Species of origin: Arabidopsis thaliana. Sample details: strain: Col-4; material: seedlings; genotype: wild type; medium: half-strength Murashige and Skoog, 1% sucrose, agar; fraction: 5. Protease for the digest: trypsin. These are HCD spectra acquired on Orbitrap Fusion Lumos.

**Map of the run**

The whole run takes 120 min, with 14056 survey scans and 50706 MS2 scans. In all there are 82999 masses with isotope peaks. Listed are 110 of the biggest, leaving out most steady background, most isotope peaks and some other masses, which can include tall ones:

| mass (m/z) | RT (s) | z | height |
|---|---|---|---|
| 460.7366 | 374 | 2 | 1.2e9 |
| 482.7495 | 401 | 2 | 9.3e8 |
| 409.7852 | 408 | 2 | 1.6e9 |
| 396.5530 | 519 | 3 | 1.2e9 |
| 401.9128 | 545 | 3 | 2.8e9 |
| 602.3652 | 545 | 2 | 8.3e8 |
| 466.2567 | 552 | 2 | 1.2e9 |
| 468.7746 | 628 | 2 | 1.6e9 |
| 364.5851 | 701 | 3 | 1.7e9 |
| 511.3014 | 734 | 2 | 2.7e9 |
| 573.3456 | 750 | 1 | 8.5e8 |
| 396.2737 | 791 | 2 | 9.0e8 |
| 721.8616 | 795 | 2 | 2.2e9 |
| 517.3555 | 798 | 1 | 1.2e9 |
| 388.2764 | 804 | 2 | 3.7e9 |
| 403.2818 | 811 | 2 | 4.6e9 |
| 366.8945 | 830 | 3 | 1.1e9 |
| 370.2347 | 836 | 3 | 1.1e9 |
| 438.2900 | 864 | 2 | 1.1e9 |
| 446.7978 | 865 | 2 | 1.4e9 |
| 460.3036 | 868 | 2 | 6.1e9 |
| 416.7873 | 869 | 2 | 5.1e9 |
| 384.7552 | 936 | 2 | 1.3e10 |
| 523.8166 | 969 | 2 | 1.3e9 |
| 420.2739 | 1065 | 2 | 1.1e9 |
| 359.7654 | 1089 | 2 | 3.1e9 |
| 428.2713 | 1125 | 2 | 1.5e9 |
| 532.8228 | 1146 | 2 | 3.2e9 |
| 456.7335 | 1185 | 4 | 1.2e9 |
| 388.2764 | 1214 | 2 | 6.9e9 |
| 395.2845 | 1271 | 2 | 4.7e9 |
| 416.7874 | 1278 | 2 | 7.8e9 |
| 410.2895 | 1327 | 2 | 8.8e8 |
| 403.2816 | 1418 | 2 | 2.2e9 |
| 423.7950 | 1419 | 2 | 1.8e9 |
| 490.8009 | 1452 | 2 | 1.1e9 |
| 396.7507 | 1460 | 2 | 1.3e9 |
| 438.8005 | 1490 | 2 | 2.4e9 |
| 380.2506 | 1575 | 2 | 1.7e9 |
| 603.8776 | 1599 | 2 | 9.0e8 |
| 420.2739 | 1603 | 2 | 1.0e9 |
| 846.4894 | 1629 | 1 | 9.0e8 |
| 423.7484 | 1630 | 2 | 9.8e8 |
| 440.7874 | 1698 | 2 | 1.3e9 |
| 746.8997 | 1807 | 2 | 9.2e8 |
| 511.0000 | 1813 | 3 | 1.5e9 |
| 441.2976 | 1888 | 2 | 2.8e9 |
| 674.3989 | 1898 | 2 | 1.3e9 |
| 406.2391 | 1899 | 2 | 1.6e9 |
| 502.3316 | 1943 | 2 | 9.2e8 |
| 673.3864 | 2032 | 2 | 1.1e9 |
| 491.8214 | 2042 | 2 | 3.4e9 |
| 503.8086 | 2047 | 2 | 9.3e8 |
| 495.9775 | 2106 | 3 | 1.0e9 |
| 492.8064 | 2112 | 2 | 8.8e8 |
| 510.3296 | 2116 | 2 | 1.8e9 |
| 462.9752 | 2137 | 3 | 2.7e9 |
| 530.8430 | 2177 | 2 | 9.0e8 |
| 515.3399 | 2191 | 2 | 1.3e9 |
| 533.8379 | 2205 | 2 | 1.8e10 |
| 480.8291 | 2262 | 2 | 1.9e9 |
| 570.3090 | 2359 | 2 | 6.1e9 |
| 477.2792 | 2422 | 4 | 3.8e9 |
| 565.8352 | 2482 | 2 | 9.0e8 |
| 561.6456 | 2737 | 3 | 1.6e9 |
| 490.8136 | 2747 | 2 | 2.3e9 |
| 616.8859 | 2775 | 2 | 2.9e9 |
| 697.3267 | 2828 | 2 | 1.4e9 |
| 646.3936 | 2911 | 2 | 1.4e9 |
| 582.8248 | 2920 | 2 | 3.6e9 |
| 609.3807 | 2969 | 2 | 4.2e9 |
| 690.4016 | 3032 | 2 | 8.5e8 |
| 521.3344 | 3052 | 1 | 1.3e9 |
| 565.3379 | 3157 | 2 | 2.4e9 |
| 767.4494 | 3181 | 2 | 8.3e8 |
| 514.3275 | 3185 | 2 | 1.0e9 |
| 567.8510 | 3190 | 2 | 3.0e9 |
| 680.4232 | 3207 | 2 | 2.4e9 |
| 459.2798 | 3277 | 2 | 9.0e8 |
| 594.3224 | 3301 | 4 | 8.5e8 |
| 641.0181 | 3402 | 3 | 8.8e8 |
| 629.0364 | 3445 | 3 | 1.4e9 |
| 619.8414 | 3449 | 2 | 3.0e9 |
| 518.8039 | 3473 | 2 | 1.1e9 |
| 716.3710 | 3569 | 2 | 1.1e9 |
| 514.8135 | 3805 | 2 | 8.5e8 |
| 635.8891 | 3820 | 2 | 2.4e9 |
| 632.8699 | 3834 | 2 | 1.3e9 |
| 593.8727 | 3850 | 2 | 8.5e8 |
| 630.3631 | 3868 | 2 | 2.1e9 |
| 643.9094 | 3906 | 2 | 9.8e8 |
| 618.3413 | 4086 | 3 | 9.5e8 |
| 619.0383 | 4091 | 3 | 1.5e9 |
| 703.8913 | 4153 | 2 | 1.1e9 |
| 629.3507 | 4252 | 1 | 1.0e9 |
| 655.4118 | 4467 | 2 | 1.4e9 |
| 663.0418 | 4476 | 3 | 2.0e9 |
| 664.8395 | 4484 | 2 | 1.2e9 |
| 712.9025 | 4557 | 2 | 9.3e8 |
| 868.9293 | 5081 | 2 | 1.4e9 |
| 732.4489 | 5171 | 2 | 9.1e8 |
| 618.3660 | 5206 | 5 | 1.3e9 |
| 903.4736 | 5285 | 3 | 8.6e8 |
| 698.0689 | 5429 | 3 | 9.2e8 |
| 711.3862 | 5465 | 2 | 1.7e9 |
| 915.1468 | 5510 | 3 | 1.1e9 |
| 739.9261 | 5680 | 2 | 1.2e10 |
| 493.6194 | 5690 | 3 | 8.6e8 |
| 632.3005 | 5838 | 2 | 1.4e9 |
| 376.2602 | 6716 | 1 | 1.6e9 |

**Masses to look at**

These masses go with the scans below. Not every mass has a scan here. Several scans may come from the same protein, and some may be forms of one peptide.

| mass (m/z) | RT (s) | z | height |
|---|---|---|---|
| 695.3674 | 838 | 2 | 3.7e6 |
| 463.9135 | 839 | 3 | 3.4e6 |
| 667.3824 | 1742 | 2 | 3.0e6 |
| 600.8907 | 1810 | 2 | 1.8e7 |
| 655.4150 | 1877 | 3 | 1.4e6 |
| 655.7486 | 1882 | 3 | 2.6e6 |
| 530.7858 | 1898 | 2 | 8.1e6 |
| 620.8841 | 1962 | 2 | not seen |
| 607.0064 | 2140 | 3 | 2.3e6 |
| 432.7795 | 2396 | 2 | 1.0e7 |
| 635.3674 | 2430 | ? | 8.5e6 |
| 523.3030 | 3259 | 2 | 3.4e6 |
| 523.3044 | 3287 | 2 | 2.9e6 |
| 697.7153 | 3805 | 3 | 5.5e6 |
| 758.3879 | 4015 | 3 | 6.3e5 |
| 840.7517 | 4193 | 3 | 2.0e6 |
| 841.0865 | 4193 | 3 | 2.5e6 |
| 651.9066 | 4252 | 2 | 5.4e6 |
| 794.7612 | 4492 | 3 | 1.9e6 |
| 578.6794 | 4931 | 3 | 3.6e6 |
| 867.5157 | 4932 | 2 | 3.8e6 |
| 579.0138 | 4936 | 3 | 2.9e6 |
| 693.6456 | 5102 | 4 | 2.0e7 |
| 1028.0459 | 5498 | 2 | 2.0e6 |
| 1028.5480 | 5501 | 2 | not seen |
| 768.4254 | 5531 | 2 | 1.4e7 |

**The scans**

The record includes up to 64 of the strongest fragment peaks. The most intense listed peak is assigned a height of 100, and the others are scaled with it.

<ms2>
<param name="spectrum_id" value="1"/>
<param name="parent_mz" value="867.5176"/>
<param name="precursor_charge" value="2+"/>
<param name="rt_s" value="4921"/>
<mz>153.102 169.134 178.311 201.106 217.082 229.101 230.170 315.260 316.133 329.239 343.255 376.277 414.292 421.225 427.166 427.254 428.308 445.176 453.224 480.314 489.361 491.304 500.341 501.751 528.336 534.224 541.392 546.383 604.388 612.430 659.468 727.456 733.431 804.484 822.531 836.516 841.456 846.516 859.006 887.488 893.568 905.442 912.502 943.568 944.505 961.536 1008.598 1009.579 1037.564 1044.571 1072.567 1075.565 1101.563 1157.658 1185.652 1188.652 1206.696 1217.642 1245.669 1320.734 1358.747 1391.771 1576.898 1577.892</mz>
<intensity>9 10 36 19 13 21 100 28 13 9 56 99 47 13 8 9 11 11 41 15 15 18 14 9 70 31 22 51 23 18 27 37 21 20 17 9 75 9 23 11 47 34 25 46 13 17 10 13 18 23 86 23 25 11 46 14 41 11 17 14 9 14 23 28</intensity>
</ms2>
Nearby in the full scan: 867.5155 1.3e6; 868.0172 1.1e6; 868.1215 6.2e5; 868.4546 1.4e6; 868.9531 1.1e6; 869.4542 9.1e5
Matched peaks:
217.082,int. TD
230.170,tag ion
315.260,a1
343.255,b1
376.277,y1
414.292,b2
489.361,y2
500.341,a3
528.336,b3
546.383,y3
659.468,y4
822.531,y5
841.456,b6
859.006,prec-NH3++
893.568,y6
912.502,b7
1008.598,y7
1075.565,b8
1188.652,b9
1206.696,y9
1245.669,b10
1320.734,y10
1358.747,b11
1391.771,y11
Candidates, best first:
#1 [TMT6plex]-LANPTDAYLGIK[TMT6plex] (firm, 99%)
Source protein: Protein IQ-DOMAIN 31 (IQD31, Q8L4D8)
Probably mixed in: [TMT6plex]-LHM[Oxidation]YDPVPSVNC[Carbamidomethyl]PLELDK[TMT6plex], 3+, precursor 867.79. Ions: b2 480.314, y2 491.304, y3 604.388, y4 733.431, y5 846.516, b5 905.442, y6 943.568, b7 1101.563, y8 1217.642

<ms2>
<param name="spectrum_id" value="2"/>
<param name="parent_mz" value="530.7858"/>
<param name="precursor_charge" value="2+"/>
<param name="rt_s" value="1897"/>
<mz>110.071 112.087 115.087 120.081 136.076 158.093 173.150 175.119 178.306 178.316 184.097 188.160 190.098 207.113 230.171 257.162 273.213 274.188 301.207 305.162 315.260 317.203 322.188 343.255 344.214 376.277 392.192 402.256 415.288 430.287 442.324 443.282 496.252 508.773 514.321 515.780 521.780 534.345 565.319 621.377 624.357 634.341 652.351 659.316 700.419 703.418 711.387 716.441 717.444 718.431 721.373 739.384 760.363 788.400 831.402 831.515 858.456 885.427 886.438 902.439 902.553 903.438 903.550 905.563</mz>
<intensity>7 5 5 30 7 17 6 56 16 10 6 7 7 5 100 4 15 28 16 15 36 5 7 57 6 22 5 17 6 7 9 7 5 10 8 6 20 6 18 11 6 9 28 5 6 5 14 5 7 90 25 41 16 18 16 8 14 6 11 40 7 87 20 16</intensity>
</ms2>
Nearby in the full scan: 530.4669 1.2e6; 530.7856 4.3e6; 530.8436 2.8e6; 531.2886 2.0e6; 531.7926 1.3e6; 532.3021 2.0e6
Matched peaks:
112.087,immonium R-NH3
120.081,immonium F
136.076,immonium Y
158.093,y1-NH3
175.119,y1
230.171,tag ion
273.213,a1
301.207,b1
305.162,y2-NH3
322.188,y2
392.192,y3-NH3
402.256,b2
496.252,y4
521.780,prec-H2O++
565.319,b3
624.357,a4
634.341,b4-H2O
652.351,b4
659.316,y5
711.387,a5
721.373,b5-H2O
739.384,b5
760.363,y6
Candidates, best first:
#1 [TMT6plex]-ATYSSFR (firm, 99%)
Source protein: Exocyst complex component SEC5A (SEC5A, Q8S3U9)

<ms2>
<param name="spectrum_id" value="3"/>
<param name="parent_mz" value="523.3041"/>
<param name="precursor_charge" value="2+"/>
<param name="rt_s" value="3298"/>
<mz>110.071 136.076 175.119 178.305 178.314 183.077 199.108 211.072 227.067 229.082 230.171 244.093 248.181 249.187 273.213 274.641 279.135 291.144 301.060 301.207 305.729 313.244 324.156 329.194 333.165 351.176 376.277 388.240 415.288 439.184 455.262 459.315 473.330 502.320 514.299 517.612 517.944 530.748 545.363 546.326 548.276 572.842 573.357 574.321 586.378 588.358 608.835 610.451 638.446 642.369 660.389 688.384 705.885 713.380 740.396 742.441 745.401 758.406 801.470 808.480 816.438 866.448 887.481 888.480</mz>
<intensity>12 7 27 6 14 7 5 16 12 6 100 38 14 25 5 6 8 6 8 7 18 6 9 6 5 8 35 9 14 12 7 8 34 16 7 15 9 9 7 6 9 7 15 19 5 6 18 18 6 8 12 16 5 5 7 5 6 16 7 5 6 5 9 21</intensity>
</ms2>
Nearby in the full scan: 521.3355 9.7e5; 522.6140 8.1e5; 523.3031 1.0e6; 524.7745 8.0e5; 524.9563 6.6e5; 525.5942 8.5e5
Matched peaks:
175.119,y1
230.171,tag ion
273.213,a1
301.207,b1
388.240,b2
455.262,y4-NH3
514.299,prec-H2O++
546.326,a3
574.321,b3
740.396,b5-H2O
745.401,y6
758.406,b5
Candidates, best first:
#1 [TMT6plex]-ASWPSIR (good, 90%)
Source protein: Eukaryotic translation initiation factor 2A (At1g73180, Q9CAT3)

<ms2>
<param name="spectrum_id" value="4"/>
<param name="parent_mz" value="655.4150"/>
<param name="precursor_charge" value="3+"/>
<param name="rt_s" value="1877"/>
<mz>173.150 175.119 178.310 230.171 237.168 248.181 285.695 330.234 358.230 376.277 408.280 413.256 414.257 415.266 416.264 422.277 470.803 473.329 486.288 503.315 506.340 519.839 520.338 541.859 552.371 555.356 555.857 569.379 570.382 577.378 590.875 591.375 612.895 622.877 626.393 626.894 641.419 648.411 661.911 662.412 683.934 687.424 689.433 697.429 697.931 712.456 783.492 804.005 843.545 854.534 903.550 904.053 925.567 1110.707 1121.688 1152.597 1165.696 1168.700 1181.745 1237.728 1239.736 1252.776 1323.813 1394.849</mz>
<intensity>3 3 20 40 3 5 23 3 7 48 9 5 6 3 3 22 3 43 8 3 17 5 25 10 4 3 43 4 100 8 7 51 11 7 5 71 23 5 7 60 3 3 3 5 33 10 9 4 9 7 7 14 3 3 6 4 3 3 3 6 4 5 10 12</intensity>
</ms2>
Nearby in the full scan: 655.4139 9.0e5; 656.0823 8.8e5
Matched peaks:
230.171,tag ion
237.168,y2++
285.695,y3++
330.234,a1
358.230,b1
376.277,y1
422.277,b3++
470.803,b4++
473.329,y2
486.288,b2
520.338,b5++
552.371,y3-H2O
555.857,b6++
570.382,y3
591.375,b7++
626.894,b8++
641.419,y4
662.412,b9++
697.931,b10++
712.456,y5
783.492,y6
804.005,y12++
843.545,b3
854.534,y7
925.567,y8
1110.707,b6
1121.688,y10
1181.745,b7
1252.776,b8
1323.813,b9
1394.849,b10
Candidates, best first:
#1 [TMT6plex]-QQK[TMT6plex]PVAAAAAPPK[TMT6plex] (firm, 99%)
Source protein: Exocyst complex component SEC5A (SEC5A, Q8S3U9)

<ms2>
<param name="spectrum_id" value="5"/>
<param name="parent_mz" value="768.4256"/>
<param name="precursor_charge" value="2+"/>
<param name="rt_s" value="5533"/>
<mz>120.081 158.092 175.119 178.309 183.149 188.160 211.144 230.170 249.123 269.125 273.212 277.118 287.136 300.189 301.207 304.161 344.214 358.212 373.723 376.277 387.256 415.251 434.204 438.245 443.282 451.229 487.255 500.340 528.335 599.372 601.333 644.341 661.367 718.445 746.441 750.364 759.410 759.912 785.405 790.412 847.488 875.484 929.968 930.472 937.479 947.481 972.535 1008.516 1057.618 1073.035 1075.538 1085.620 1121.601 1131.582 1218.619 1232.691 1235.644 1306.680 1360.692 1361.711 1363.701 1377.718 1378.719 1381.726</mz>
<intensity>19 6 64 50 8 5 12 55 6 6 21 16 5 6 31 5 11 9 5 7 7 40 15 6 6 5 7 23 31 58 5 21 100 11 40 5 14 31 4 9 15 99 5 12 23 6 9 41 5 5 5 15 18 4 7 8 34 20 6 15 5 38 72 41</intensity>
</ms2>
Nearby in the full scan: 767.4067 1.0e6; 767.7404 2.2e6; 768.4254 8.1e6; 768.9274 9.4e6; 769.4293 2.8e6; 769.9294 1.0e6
Matched peaks:
120.081,immonium F
158.092,y1-NH3
175.119,y1
183.149,int. PL-CO
211.144,int. PL
230.170,tag ion
249.123,int. FE-CO
273.212,a1
277.118,int. FE
287.136,y2-NH3
301.207,b1
304.161,y2
358.212,int. PLF
387.256,a2
415.251,b2
434.204,y3-NH3
451.229,y3
487.255,int. FEPL
500.340,a3
528.335,b3
599.372,b4
644.341,y5-NH3
661.367,y5
718.445,a5
746.441,b5
759.912,prec-NH3++
790.412,y6
847.488,a6
875.484,b6
937.479,y7
972.535,b7
1008.516,y8
1057.618,a8
1085.620,b8
1121.601,y9
1218.619,y10-NH3
1232.691,b9
1235.644,y10
Candidates, best first:
#1 [TMT6plex]-ANLAFEPLFER (firm, 99%)
Source protein: Exocyst complex component SEC5A (SEC5A, Q8S3U9)

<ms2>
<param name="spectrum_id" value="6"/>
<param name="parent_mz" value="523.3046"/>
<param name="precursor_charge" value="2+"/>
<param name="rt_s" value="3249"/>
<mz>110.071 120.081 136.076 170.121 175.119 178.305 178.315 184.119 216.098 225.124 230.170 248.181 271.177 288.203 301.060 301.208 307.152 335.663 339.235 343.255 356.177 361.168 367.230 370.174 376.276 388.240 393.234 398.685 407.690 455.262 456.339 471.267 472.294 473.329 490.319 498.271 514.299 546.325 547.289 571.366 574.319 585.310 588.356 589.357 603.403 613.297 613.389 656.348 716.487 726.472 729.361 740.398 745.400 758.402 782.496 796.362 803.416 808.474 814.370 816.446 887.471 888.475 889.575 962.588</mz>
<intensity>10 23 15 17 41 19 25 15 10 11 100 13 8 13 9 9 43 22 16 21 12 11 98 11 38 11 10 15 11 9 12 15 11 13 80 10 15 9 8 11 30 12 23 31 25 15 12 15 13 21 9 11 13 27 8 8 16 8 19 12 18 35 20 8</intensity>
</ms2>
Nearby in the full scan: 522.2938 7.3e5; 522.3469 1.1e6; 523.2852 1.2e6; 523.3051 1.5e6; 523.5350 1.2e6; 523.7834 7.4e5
The same precursor as scan 3. The peaks in common include scan 3's b1, b2, b3, b5, y1 and y6.
Matched peaks:
175.119,y1
230.170,tag ion
271.177,y2-NH3
288.203,y2
301.208,b1
388.240,b2
455.262,y4-NH3
514.299,prec-H2O++
546.325,a3
574.319,b3
740.398,b5-H2O
745.400,y6
758.402,b5
Candidates, best first:
#1 [TMT6plex]-ASWPSIR (good, 95%)
Source protein: Eukaryotic translation initiation factor 2A (At1g73180, Q9CAT3)

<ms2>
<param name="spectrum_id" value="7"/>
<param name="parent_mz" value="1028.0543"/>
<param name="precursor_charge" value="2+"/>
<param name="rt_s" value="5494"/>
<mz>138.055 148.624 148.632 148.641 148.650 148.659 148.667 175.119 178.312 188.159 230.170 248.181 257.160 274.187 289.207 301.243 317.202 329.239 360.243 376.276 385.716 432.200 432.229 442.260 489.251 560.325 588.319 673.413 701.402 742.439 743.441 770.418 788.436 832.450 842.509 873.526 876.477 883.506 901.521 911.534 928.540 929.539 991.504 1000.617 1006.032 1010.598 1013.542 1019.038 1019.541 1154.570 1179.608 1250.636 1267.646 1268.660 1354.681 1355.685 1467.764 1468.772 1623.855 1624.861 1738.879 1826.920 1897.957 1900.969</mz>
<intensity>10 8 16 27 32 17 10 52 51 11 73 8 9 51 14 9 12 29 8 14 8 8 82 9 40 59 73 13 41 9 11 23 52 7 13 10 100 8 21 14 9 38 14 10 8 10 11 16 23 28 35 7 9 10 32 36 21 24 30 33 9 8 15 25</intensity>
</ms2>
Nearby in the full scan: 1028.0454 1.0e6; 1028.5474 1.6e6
Matched peaks:
175.119,y1
230.170,tag ion
257.160,y2-NH3
274.187,y2
289.207,a1
317.202,b1
432.229,b2
489.251,b3
560.325,a4
588.319,b4
701.402,b5
770.418,b6-H2O
788.436,b6
873.526,a7
876.477,y8
883.506,b7-H2O
901.521,b7
991.504,y9
1019.038,prec-H2O++
1019.541,prec-H2O++ isotope
1154.570,y10
1179.608,b9
1250.636,b10
1267.646,y11
1268.660,y11 isotope
1354.681,y12
1355.685,y12 isotope
1467.764,y13
1468.772,y13 isotope
1623.855,y15
1624.861,y15 isotope
1738.879,y16
Candidates, best first:
#1 [TMT6plex]-SDGVISIYDATSLTEVR (good, 90%)
Source protein: Eukaryotic translation initiation factor 2A (At1g73180, Q9CAT3)

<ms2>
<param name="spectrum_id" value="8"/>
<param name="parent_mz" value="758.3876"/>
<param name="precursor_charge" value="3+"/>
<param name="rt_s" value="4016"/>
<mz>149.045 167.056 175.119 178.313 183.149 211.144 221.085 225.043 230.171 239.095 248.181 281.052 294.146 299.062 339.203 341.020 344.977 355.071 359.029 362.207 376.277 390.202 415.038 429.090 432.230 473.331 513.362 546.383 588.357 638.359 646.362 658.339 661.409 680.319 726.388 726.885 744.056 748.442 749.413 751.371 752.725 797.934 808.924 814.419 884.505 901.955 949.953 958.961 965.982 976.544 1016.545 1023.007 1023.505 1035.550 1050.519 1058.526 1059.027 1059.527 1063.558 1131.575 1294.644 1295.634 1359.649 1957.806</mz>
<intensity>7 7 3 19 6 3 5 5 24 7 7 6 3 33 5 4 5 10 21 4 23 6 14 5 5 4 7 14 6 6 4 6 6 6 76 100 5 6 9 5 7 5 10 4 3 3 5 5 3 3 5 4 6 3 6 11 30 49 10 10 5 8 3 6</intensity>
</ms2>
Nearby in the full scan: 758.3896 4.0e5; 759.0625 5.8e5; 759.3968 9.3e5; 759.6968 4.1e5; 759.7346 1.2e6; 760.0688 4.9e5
Matched peaks: none made
Candidates, best first: unknown

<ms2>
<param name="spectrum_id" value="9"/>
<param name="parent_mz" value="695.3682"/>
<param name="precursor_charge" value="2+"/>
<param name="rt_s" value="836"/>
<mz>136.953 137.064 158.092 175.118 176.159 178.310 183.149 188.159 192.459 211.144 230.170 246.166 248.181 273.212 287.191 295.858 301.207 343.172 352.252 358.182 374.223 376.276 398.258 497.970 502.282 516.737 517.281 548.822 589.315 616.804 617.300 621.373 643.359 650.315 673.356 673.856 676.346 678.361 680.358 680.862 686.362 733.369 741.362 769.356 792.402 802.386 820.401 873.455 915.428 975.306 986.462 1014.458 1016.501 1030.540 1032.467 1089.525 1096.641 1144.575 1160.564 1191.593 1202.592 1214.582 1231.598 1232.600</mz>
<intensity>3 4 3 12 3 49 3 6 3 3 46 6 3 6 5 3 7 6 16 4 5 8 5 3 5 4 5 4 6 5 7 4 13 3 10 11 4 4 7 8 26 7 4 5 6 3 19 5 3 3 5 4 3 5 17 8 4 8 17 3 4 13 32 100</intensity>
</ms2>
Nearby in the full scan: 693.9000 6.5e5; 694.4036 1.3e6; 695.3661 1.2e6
Matched peaks:
158.092,y1-NH3
175.118,y1
230.170,tag ion
287.191,b1
343.172,y3-NH3
374.223,b2
502.282,b3
589.315,b4
676.346,b5
686.362,prec-H2O++
733.369,b6
792.402,a7
802.386,b7-H2O
820.401,b7
1016.501,y10
1030.540,b9
1144.575,b10
Candidates, best first:
#1 [TMT6plex]-GSQSSGSPINAR (firm, 99%)
Source protein: Exocyst complex component SEC5A (SEC5A, Q8S3U9)

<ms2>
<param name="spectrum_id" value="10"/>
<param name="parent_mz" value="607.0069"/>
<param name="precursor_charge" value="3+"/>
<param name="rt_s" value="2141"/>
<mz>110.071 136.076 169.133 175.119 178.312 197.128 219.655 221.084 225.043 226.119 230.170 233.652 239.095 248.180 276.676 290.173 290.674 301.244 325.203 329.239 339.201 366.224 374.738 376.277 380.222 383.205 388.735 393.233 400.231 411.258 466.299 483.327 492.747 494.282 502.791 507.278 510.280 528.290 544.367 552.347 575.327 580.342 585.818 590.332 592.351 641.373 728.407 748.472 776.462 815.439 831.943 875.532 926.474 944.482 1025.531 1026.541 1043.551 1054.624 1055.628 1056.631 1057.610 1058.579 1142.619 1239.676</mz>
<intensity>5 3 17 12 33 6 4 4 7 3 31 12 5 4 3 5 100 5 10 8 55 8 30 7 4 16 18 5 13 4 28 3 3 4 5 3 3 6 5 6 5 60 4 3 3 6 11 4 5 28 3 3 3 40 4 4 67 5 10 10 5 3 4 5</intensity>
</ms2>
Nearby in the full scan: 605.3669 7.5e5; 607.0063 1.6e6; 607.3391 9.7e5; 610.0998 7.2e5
Matched peaks:
110.071,immonium H
169.133,int. PV-CO
175.119,y1
197.128,int. PV
226.119,int. QP
230.170,tag ion
233.652,b2++
290.674,b3++
301.244,a1
329.239,b1
339.201,b4++
380.222,b5-NH3++
383.205,y3-NH3
388.735,b5++
400.231,y3
466.299,b2
494.282,b7-NH3++
502.791,b7++
510.280,y4-H2O
528.290,y4
552.347,a3
580.342,b3
641.373,y5
728.407,y6
748.472,a5
776.462,b5
815.439,y7
875.532,b6
926.474,y8-H2O
944.482,y8
1025.531,y9-H2O
1026.541,y9-H2O isotope
1043.551,y9
1142.619,y10
1239.676,y11
Candidates, best first:
#1 [TMT6plex]-VHNPVVESSIQPQR (firm, 99%)
Source protein: Protein IQ-DOMAIN 31 (IQD31, Q8L4D8)

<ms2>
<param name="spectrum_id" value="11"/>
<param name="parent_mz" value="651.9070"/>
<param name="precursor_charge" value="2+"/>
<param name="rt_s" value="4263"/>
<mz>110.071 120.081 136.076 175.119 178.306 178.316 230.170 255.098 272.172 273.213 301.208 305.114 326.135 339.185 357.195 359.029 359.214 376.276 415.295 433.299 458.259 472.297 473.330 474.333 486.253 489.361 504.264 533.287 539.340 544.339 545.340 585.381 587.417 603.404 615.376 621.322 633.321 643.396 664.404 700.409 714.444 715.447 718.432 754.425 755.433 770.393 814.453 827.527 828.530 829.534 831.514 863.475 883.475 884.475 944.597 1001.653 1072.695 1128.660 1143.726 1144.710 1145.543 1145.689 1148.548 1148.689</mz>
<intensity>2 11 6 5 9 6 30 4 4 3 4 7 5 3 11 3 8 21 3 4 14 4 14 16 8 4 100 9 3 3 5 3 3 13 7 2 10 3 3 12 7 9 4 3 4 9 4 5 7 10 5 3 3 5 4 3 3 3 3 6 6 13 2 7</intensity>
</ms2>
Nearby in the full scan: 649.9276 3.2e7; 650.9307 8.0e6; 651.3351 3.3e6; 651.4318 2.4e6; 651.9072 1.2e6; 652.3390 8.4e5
Matched peaks:
230.170,tag ion
359.214,b1
376.276,y1
472.297,b2
489.361,y2
585.381,b3
603.404,y3
643.396,prec-NH3++
700.409,b4
718.432,y4
814.453,b5
831.514,y5
944.597,y6
Candidates, best first:
#1 [TMT6plex]-EILDNLK[TMT6plex] (firm, 99%)
Source protein: UDP-glycosyltransferase 73C5 (UGT73C5, Q9ZQ94) (or a close relative)

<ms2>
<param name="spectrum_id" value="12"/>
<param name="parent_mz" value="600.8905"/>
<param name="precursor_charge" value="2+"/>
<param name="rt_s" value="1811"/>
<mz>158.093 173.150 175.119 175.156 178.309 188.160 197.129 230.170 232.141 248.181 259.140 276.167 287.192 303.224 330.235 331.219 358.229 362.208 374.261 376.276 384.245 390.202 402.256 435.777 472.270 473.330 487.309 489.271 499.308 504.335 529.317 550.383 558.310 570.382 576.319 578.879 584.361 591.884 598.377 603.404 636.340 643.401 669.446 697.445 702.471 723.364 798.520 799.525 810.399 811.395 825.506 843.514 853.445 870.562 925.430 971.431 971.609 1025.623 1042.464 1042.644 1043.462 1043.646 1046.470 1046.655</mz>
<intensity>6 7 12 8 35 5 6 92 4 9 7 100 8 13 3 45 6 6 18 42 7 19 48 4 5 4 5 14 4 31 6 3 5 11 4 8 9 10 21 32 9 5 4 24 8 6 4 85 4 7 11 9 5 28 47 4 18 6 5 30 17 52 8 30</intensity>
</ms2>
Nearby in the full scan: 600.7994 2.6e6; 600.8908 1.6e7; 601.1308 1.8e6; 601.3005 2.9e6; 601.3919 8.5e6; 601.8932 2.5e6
Matched peaks:
230.170,tag ion
303.224,a1
331.219,b1
374.261,a2
376.276,y1
384.245,b2-H2O
402.256,b2
487.309,y2-NH3
499.308,b3
504.335,y2
570.382,a4
591.884,prec-H2O++
598.377,b4
603.404,y3
669.446,a5
697.445,b5
702.471,y4
799.525,y5
825.506,b6
870.562,y6
Candidates, best first:
#1 [TMT6plex]-TAPVVQK[TMT6plex] (firm, 99%)
Source protein: Exocyst complex component SEC5A (SEC5A, Q8S3U9)

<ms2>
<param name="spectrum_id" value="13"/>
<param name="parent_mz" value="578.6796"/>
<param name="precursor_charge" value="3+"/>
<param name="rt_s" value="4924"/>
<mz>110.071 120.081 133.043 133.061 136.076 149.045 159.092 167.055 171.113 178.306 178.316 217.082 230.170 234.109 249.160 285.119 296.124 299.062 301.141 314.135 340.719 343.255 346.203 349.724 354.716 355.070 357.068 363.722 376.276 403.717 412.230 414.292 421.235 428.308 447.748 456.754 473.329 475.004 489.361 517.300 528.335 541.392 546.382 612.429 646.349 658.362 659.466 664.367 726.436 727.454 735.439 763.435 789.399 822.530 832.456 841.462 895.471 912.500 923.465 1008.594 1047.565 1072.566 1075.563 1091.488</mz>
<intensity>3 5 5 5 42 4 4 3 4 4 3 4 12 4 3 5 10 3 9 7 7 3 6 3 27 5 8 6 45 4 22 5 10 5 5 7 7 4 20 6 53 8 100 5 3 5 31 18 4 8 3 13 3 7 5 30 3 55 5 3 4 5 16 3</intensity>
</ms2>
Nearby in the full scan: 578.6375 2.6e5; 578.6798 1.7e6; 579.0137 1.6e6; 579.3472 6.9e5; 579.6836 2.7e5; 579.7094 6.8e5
The same neutral mass as scan 1, in a different charge state and at about the same time. Recurring here: scan 1's b7, b8, y1, y2, y3, y4, y5 and y7.
Matched peaks:
136.076,immonium Y
171.113,int. LG
217.082,int. TD
230.170,tag ion
296.124,int. PTD-H2O
314.135,int. PTD
343.255,b1
376.276,y1
414.292,b2
489.361,y2
528.335,b3
546.382,y3
659.466,y4
726.436,b5
822.530,y5
841.462,b6
895.471,b7-NH3
912.500,b7
1008.594,y7
1047.565,a8
1075.563,b8
Candidates, best first:
#1 [TMT6plex]-LANPTDAYLGIK[TMT6plex] (firm, 99%)
Source protein: Protein IQ-DOMAIN 31 (IQD31, Q8L4D8)

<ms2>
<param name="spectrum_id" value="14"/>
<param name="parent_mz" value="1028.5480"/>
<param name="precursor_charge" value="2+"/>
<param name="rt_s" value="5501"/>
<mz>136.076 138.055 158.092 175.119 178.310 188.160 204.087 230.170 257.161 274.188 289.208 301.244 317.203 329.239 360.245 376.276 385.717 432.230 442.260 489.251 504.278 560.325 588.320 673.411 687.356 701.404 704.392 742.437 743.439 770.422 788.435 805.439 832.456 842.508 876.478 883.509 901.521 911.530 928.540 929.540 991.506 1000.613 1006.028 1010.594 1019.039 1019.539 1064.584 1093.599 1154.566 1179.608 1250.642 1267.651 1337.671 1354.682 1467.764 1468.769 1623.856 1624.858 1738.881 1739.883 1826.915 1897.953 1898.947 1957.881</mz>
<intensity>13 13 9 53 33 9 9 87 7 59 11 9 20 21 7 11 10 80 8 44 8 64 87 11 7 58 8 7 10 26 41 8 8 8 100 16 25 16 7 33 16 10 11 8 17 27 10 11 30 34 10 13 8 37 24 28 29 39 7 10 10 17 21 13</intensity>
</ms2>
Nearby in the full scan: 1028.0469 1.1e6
Matched peaks:
136.076,immonium Y
158.092,y1-NH3
175.119,y1
230.170,tag ion
257.161,y2-NH3
274.188,y2
289.208,a1
317.203,b1
432.230,b2
489.251,b3
504.278,y4
560.325,a4
588.320,b4
673.411,a5
701.404,b5
704.392,y6
770.422,b6-H2O
788.435,b6
805.439,y7
876.478,y8
883.509,b7-H2O
901.521,b7
991.506,y9
1019.039,prec-H2O++
1019.539,prec-NH3++
1064.584,b8
1154.566,y10
1179.608,b9
1250.642,b10
1267.651,y11
1337.671,y12-NH3
1354.682,y12
1467.764,y13
1468.769,y13 isotope
1623.856,y15
1624.858,y15 isotope
1738.881,y16
1739.883,y16 isotope
Candidates, best first:
#1 [TMT6plex]-SDGVISIYDATSLTEVR with an M+1 precursor (firm, 99%)
Source protein: Eukaryotic translation initiation factor 2A (At1g73180, Q9CAT3)

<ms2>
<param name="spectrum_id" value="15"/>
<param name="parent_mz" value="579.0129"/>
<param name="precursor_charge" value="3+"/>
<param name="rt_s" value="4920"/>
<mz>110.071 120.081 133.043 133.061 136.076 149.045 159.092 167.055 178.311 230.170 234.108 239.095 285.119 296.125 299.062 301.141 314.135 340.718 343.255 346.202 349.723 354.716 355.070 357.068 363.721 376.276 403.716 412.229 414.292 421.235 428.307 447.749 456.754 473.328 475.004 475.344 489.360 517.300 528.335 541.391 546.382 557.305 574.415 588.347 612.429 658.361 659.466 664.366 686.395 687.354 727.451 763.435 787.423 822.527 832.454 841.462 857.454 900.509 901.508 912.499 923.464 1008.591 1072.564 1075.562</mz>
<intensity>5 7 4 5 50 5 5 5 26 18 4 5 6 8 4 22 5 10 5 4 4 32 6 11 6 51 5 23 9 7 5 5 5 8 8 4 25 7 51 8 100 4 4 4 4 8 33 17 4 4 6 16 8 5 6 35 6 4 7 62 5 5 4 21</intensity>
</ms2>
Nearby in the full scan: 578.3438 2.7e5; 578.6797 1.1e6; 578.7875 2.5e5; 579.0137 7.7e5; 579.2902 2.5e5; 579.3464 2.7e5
Matched peaks:
136.076,immonium Y
230.170,tag ion
296.125,int. PTD-H2O
314.135,int. PTD
343.255,b1
376.276,y1
414.292,b2
489.360,y2
528.335,b3
546.382,y3
659.466,y4
822.527,y5
841.462,b6
912.499,b7
1008.591,y7
1075.562,b8
Candidates, best first:
#1 [TMT6plex]-LANPTDAYLGIK[TMT6plex] with an M+1 precursor (firm, 99%)
Source protein: Protein IQ-DOMAIN 31 (IQD31, Q8L4D8)

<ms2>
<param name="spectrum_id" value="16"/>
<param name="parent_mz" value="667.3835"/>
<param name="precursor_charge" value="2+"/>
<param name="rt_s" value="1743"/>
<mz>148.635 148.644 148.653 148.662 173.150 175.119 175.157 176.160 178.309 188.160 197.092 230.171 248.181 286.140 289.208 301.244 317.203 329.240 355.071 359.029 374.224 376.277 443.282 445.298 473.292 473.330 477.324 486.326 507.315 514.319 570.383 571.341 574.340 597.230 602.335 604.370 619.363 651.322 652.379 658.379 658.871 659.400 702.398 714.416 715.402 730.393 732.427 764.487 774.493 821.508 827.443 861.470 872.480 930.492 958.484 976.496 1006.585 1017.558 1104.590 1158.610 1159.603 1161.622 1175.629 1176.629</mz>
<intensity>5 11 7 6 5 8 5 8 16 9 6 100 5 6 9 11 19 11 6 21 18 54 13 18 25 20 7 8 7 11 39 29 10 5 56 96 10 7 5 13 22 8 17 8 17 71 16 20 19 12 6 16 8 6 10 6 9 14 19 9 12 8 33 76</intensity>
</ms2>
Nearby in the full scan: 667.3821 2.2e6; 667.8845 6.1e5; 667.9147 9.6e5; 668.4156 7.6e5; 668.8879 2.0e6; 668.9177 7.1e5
Matched peaks:
230.171,tag ion
286.140,int. GVE
289.208,a1
317.203,b1
374.224,b2
376.277,y1
445.298,a3
473.292,b3
507.315,y2
574.340,a4
602.335,b4
604.370,y3
658.379,prec-H2O++
658.871,prec-NH3++
702.398,a5
714.416,y4-H2O
715.402,y4-NH3
730.393,b5
732.427,y4
827.443,b6
861.470,y5
930.492,a7
958.484,b7
1017.558,y7
Candidates, best first:
#1 [TMT6plex]-SGVEQPMK[TMT6plex] (firm, 99%)
Source protein: UDP-glycosyltransferase 73C5 (UGT73C5, Q9ZQ94)

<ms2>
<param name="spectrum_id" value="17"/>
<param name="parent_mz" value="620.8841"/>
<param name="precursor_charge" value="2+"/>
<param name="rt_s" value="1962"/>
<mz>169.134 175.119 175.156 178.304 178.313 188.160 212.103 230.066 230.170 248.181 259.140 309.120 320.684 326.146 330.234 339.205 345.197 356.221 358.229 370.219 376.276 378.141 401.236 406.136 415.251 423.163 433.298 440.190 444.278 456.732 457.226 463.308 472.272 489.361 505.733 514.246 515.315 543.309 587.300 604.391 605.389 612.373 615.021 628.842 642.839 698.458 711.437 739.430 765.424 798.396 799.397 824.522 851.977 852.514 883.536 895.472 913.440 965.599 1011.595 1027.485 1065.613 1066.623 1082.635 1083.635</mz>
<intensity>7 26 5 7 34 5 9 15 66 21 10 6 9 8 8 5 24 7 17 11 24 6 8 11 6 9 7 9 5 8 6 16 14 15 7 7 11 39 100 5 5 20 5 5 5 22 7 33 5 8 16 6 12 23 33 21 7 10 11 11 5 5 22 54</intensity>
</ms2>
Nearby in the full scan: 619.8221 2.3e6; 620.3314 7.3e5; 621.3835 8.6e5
Matched peaks:
175.119,y1
230.170,tag ion
259.140,y2-NH3
330.234,a1
358.229,b1
415.251,b2
515.315,a3
543.309,b3
612.373,prec-NH3++
698.458,y6
711.437,a5
739.430,b5
824.522,a6
852.514,b6
883.536,y8
965.599,b7
Candidates, best first:
#1 [TMT6plex]-QGQPVLITR (firm, 99%)
Source protein: Mediator of RNA polymerase II transcription subunit 25 (MED25, Q7XYY2)

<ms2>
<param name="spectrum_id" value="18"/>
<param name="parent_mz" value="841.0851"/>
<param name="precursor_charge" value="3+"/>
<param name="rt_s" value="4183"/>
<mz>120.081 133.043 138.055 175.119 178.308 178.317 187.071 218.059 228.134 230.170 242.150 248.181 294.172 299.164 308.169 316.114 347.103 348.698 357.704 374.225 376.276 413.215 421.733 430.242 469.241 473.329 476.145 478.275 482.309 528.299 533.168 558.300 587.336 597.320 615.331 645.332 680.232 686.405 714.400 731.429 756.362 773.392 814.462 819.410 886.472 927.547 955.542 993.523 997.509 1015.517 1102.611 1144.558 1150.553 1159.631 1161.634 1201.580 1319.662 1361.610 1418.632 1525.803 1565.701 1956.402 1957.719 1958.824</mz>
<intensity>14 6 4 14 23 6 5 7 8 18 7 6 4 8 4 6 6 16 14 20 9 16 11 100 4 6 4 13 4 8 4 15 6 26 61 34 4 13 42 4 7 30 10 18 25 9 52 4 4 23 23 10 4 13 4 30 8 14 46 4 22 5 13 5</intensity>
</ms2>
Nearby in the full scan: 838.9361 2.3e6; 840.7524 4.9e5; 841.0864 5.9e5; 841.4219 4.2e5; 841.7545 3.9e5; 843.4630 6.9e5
Matched peaks:
120.081,immonium F
133.043,immonium C(cam)
175.119,y1
187.071,int. GE
218.059,int. GC[Carbamidomethyl]
228.134,int. VQ
230.170,tag ion
242.150,int. QI
316.114,int. GEE
347.103,int. C[Carbamidomethyl]GE
374.225,b2
413.215,y4-NH3
430.242,y4
469.241,int. PGSVQ
476.145,int. C[Carbamidomethyl]GEE
528.299,b4
558.300,y5
587.336,a5
597.320,b5-H2O
615.331,b5
645.332,y6
686.405,a6
714.400,b6
756.362,y7-NH3
773.392,y7
886.472,y8
927.547,a8
955.542,b8
997.509,y9-H2O
1015.517,y9
1102.611,b9
1144.558,y10
1159.631,b10
1201.580,y11
1319.662,b11
1361.610,y12
1418.632,y13
1565.701,y14
Candidates, best first:
#1 [TMT6plex]-GSPGSVQIFGC[Carbamidomethyl]GEELQSQPSAR with an M+1 precursor (firm, 99%)
Source protein: Eukaryotic translation initiation factor 2A (At1g73180, Q9CAT3)

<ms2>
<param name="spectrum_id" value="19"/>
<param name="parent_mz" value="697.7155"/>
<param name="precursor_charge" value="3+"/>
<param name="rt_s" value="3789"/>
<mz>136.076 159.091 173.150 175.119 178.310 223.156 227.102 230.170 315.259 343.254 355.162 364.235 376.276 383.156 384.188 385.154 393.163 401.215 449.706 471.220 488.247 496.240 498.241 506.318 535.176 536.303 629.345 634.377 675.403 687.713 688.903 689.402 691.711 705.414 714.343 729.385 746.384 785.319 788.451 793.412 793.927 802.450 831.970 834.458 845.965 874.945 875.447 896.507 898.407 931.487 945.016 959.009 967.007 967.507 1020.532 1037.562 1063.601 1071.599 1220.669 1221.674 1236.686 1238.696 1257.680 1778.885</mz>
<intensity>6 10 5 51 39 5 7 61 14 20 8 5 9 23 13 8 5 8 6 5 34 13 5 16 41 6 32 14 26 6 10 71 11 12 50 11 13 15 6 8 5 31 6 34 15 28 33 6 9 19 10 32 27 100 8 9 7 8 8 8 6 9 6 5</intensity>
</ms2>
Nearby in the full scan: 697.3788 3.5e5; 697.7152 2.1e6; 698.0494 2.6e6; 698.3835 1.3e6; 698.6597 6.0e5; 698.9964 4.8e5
Matched peaks:
136.076,immonium Y
159.091,immonium W
175.119,y1
227.102,int. PE
230.170,tag ion
315.259,a1
343.254,b1
384.188,y3-NH3
401.215,y3
471.220,y4-NH3
488.247,y4
506.318,b2
536.303,y7++
629.345,y8++
634.377,b3
689.402,b7++
691.711,prec-H2O+++
705.414,b4
714.343,y6
729.385,y10++
793.412,y11++
802.450,b9++
834.458,b5
845.965,b10++
874.945,y12++
875.447,y12++ isotope
959.009,b12++
1020.532,b6
1071.599,y7
1257.680,y8
Candidates, best first:
#1 [TMT6plex]-LYQAEWK[TMT6plex]PESPER (firm, 99%)
Source protein: Eukaryotic translation initiation factor 2A (At1g73180, Q9CAT3)

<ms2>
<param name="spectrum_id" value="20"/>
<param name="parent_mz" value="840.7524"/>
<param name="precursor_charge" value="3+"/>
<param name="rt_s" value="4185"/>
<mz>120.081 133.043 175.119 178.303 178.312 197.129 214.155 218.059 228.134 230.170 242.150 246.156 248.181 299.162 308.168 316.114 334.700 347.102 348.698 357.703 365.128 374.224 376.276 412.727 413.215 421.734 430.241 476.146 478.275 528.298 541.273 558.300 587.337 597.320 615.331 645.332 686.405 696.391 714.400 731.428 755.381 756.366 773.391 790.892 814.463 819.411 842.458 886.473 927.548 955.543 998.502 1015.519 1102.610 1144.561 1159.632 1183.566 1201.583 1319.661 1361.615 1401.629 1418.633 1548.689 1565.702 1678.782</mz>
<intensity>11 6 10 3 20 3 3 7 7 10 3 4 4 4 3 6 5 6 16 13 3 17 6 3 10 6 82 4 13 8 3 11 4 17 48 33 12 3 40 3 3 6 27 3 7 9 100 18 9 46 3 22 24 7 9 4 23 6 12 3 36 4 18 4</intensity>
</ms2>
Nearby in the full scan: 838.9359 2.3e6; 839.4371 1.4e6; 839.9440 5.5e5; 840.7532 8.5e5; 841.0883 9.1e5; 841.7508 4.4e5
Matched peaks:
120.081,immonium F
133.043,immonium C(cam)
175.119,y1
214.155,int. QI-CO
218.059,int. GC[Carbamidomethyl]
228.134,int. VQ
230.170,tag ion
242.150,int. QI
246.156,y2
316.114,int. GEE
347.102,int. C[Carbamidomethyl]GE
365.128,int. FGC[Carbamidomethyl]
374.224,b2
413.215,y4-NH3
430.241,y4
476.146,int. C[Carbamidomethyl]GEE
528.298,b4
541.273,y5-NH3
558.300,y5
587.337,a5
597.320,b5-H2O
615.331,b5
645.332,y6
686.405,a6
696.391,b6-H2O
714.400,b6
755.381,y7-H2O
756.366,y7-NH3
773.391,y7
814.463,a7
842.458,b7
886.473,y8
927.548,a8
955.543,b8
1015.519,y9
1102.610,b9
1144.561,y10
1159.632,b10
1183.566,y11-H2O
1201.583,y11
1319.661,b11
1361.615,y12
1418.633,y13
1548.689,y14-NH3
1565.702,y14
1678.782,y15
Candidates, best first:
#1 [TMT6plex]-GSPGSVQIFGC[Carbamidomethyl]GEELQSQPSAR (firm, 99%)
Source protein: Eukaryotic translation initiation factor 2A (At1g73180, Q9CAT3)

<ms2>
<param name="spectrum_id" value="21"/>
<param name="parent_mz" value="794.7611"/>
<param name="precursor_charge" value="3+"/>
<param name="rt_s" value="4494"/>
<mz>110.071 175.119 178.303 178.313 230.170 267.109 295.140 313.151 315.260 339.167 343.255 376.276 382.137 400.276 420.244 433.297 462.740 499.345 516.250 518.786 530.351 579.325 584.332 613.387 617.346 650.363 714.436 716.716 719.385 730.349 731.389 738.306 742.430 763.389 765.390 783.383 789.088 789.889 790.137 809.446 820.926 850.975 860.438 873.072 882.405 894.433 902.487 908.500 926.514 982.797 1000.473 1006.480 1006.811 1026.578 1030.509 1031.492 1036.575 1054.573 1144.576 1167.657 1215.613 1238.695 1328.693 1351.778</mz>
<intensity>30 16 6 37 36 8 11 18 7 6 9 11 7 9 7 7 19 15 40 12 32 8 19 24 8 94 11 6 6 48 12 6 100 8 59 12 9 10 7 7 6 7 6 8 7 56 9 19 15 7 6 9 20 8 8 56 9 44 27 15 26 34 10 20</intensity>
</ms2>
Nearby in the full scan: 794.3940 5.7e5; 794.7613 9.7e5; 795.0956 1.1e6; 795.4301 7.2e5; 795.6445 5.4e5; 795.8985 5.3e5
Matched peaks:
110.071,immonium H
175.119,y1
230.170,tag ion
267.109,int. HE
295.140,int. PSQ-H2O
313.151,int. PSQ
315.260,a1
343.255,b1
382.137,int. HEN[Deamidated]
400.276,b2
499.345,b3
516.250,y9++
579.325,y5
613.387,b4
650.363,y6
714.436,a5
742.430,b5
763.389,y14-H2O++
765.390,y7
789.088,prec-NH3+++
809.446,b13++
820.926,y15++
894.433,y8
908.500,b7-H2O
926.514,b7
1026.578,a8
1031.492,y9
1054.573,b8
1144.576,y10
1167.657,b9
1215.613,y11
1238.695,b10
1328.693,y12
1351.778,b11
Candidates, best first:
#1 [TMT6plex]-IGVNEPSQLAIHEN[Deamidated]AYGLAR (firm, 99%)
Source protein: Fructose-bisphosphate aldolase 6, cytosolic (FBA6, Q9SJQ9)

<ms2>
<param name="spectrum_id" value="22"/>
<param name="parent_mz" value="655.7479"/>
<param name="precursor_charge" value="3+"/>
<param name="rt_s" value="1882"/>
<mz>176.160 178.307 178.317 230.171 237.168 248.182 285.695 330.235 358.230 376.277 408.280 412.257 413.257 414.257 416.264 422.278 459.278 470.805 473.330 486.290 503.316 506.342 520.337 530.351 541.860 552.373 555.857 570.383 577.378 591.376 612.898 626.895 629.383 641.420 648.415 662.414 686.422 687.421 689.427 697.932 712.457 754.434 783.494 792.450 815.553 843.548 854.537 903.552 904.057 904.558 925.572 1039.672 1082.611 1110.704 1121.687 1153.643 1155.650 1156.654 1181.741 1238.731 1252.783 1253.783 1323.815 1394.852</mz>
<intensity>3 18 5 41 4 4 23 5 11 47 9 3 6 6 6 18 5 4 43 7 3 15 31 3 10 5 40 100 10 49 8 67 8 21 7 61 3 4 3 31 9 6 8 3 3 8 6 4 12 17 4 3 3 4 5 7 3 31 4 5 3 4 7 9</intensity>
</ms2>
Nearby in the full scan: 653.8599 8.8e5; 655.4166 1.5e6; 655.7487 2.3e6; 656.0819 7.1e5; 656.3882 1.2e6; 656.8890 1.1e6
Matched peaks:
230.171,tag ion
237.168,y2++
285.695,y3++
330.235,a1
358.230,b1
376.277,y1
422.278,b3++
470.805,b4++
473.330,y2
486.290,b2
520.337,b5++
552.373,y3-H2O
555.857,b6++
570.383,y3
591.376,b7++
626.895,b8++
641.420,y4
662.414,b9++
697.932,b10++
712.457,y5
783.494,y6
815.553,a3
843.548,b3
854.537,y7
925.572,y8
1039.672,b5
1110.704,b6
1121.687,y10
1181.741,b7
1252.783,b8
1253.783,b8 isotope
1323.815,b9
1394.852,b10
Candidates, best first:
#1 [TMT6plex]-QQK[TMT6plex]PVAAAAAPPK[TMT6plex] with an M+1 precursor (firm, 99%)
Source protein: Exocyst complex component SEC5A (SEC5A, Q8S3U9)

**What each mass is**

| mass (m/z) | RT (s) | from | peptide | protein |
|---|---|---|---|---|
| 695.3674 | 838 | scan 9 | [TMT6plex]-GSQSSGSPINAR | SEC5A |
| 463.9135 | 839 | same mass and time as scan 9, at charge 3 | [TMT6plex]-GSQSSGSPINAR | SEC5A |
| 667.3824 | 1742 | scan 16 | [TMT6plex]-SGVEQPMK[TMT6plex] | UGT73C5 |
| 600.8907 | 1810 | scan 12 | [TMT6plex]-TAPVVQK[TMT6plex] | SEC5A |
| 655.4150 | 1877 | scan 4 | [TMT6plex]-QQK[TMT6plex]PVAAAAAPPK[TMT6plex] | SEC5A |
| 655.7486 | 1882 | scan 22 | [TMT6plex]-QQK[TMT6plex]PVAAAAAPPK[TMT6plex] with an M+1 precursor | SEC5A |
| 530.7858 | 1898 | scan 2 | [TMT6plex]-ATYSSFR | SEC5A |
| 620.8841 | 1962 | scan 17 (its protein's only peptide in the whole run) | [TMT6plex]-QGQPVLITR | MED25 (rests on one peptide) |
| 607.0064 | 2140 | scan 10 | [TMT6plex]-VHNPVVESSIQPQR | IQD31 |
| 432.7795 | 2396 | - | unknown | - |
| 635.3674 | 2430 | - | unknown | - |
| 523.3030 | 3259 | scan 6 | [TMT6plex]-ASWPSIR | Eukaryotic translation initiation factor 2A (Q9CAT3) |
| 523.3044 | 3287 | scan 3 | [TMT6plex]-ASWPSIR | Eukaryotic translation initiation factor 2A (Q9CAT3) |
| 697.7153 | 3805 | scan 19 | [TMT6plex]-LYQAEWK[TMT6plex]PESPER | Eukaryotic translation initiation factor 2A (Q9CAT3) |
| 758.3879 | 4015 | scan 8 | unknown | - |
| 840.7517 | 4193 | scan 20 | [TMT6plex]-GSPGSVQIFGC[Carbamidomethyl]GEELQSQPSAR | Eukaryotic translation initiation factor 2A (Q9CAT3) |
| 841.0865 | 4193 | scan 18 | [TMT6plex]-GSPGSVQIFGC[Carbamidomethyl]GEELQSQPSAR with an M+1 precursor | Eukaryotic translation initiation factor 2A (Q9CAT3) |
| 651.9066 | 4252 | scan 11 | [TMT6plex]-EILDNLK[TMT6plex] | UGT73C5 (or a close relative) |
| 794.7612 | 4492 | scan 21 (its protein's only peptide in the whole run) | [TMT6plex]-IGVNEPSQLAIHEN[Deamidated]AYGLAR | FBA6 (rests on one peptide) |
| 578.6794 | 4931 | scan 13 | [TMT6plex]-LANPTDAYLGIK[TMT6plex] | IQD31 |
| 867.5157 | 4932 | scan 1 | [TMT6plex]-LANPTDAYLGIK[TMT6plex] | IQD31 |
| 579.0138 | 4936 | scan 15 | [TMT6plex]-LANPTDAYLGIK[TMT6plex] with an M+1 precursor | IQD31 |
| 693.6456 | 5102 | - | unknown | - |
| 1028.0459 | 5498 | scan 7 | [TMT6plex]-SDGVISIYDATSLTEVR | Eukaryotic translation initiation factor 2A (Q9CAT3) |
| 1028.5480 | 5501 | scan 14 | [TMT6plex]-SDGVISIYDATSLTEVR with an M+1 precursor | Eukaryotic translation initiation factor 2A (Q9CAT3) |
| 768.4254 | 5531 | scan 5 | [TMT6plex]-ANLAFEPLFER | SEC5A |

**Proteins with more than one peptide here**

- Scans 1, 10, 13 and 15: 2 peptides of Protein IQ-DOMAIN 31 (IQD31, Q8L4D8). These scans cover residues 199-210 and 342-355 of its 587 residues.
- Scans 2, 4, 5, 9, 12 and 22: 5 peptides of Exocyst complex component SEC5A (SEC5A, Q8S3U9). These scans cover residues 49-61, 155-161, 319-329, 1057-1063 and 1075-1086 of its 1090 residues.
- Scans 3, 6, 7, 14, 18, 19 and 20: 4 peptides of Eukaryotic translation initiation factor 2A (At1g73180, Q9CAT3). These scans cover residues 56-72, 127-133, 192-213 and 404-416 of its 513 residues.
- Scans 11 and 16: 2 peptides of UDP-glycosyltransferase 73C5 (UGT73C5, Q9ZQ94). These scans cover residues 167-173 and 415-422 of its 495 residues. 1 of the peptides could also come from a close relative.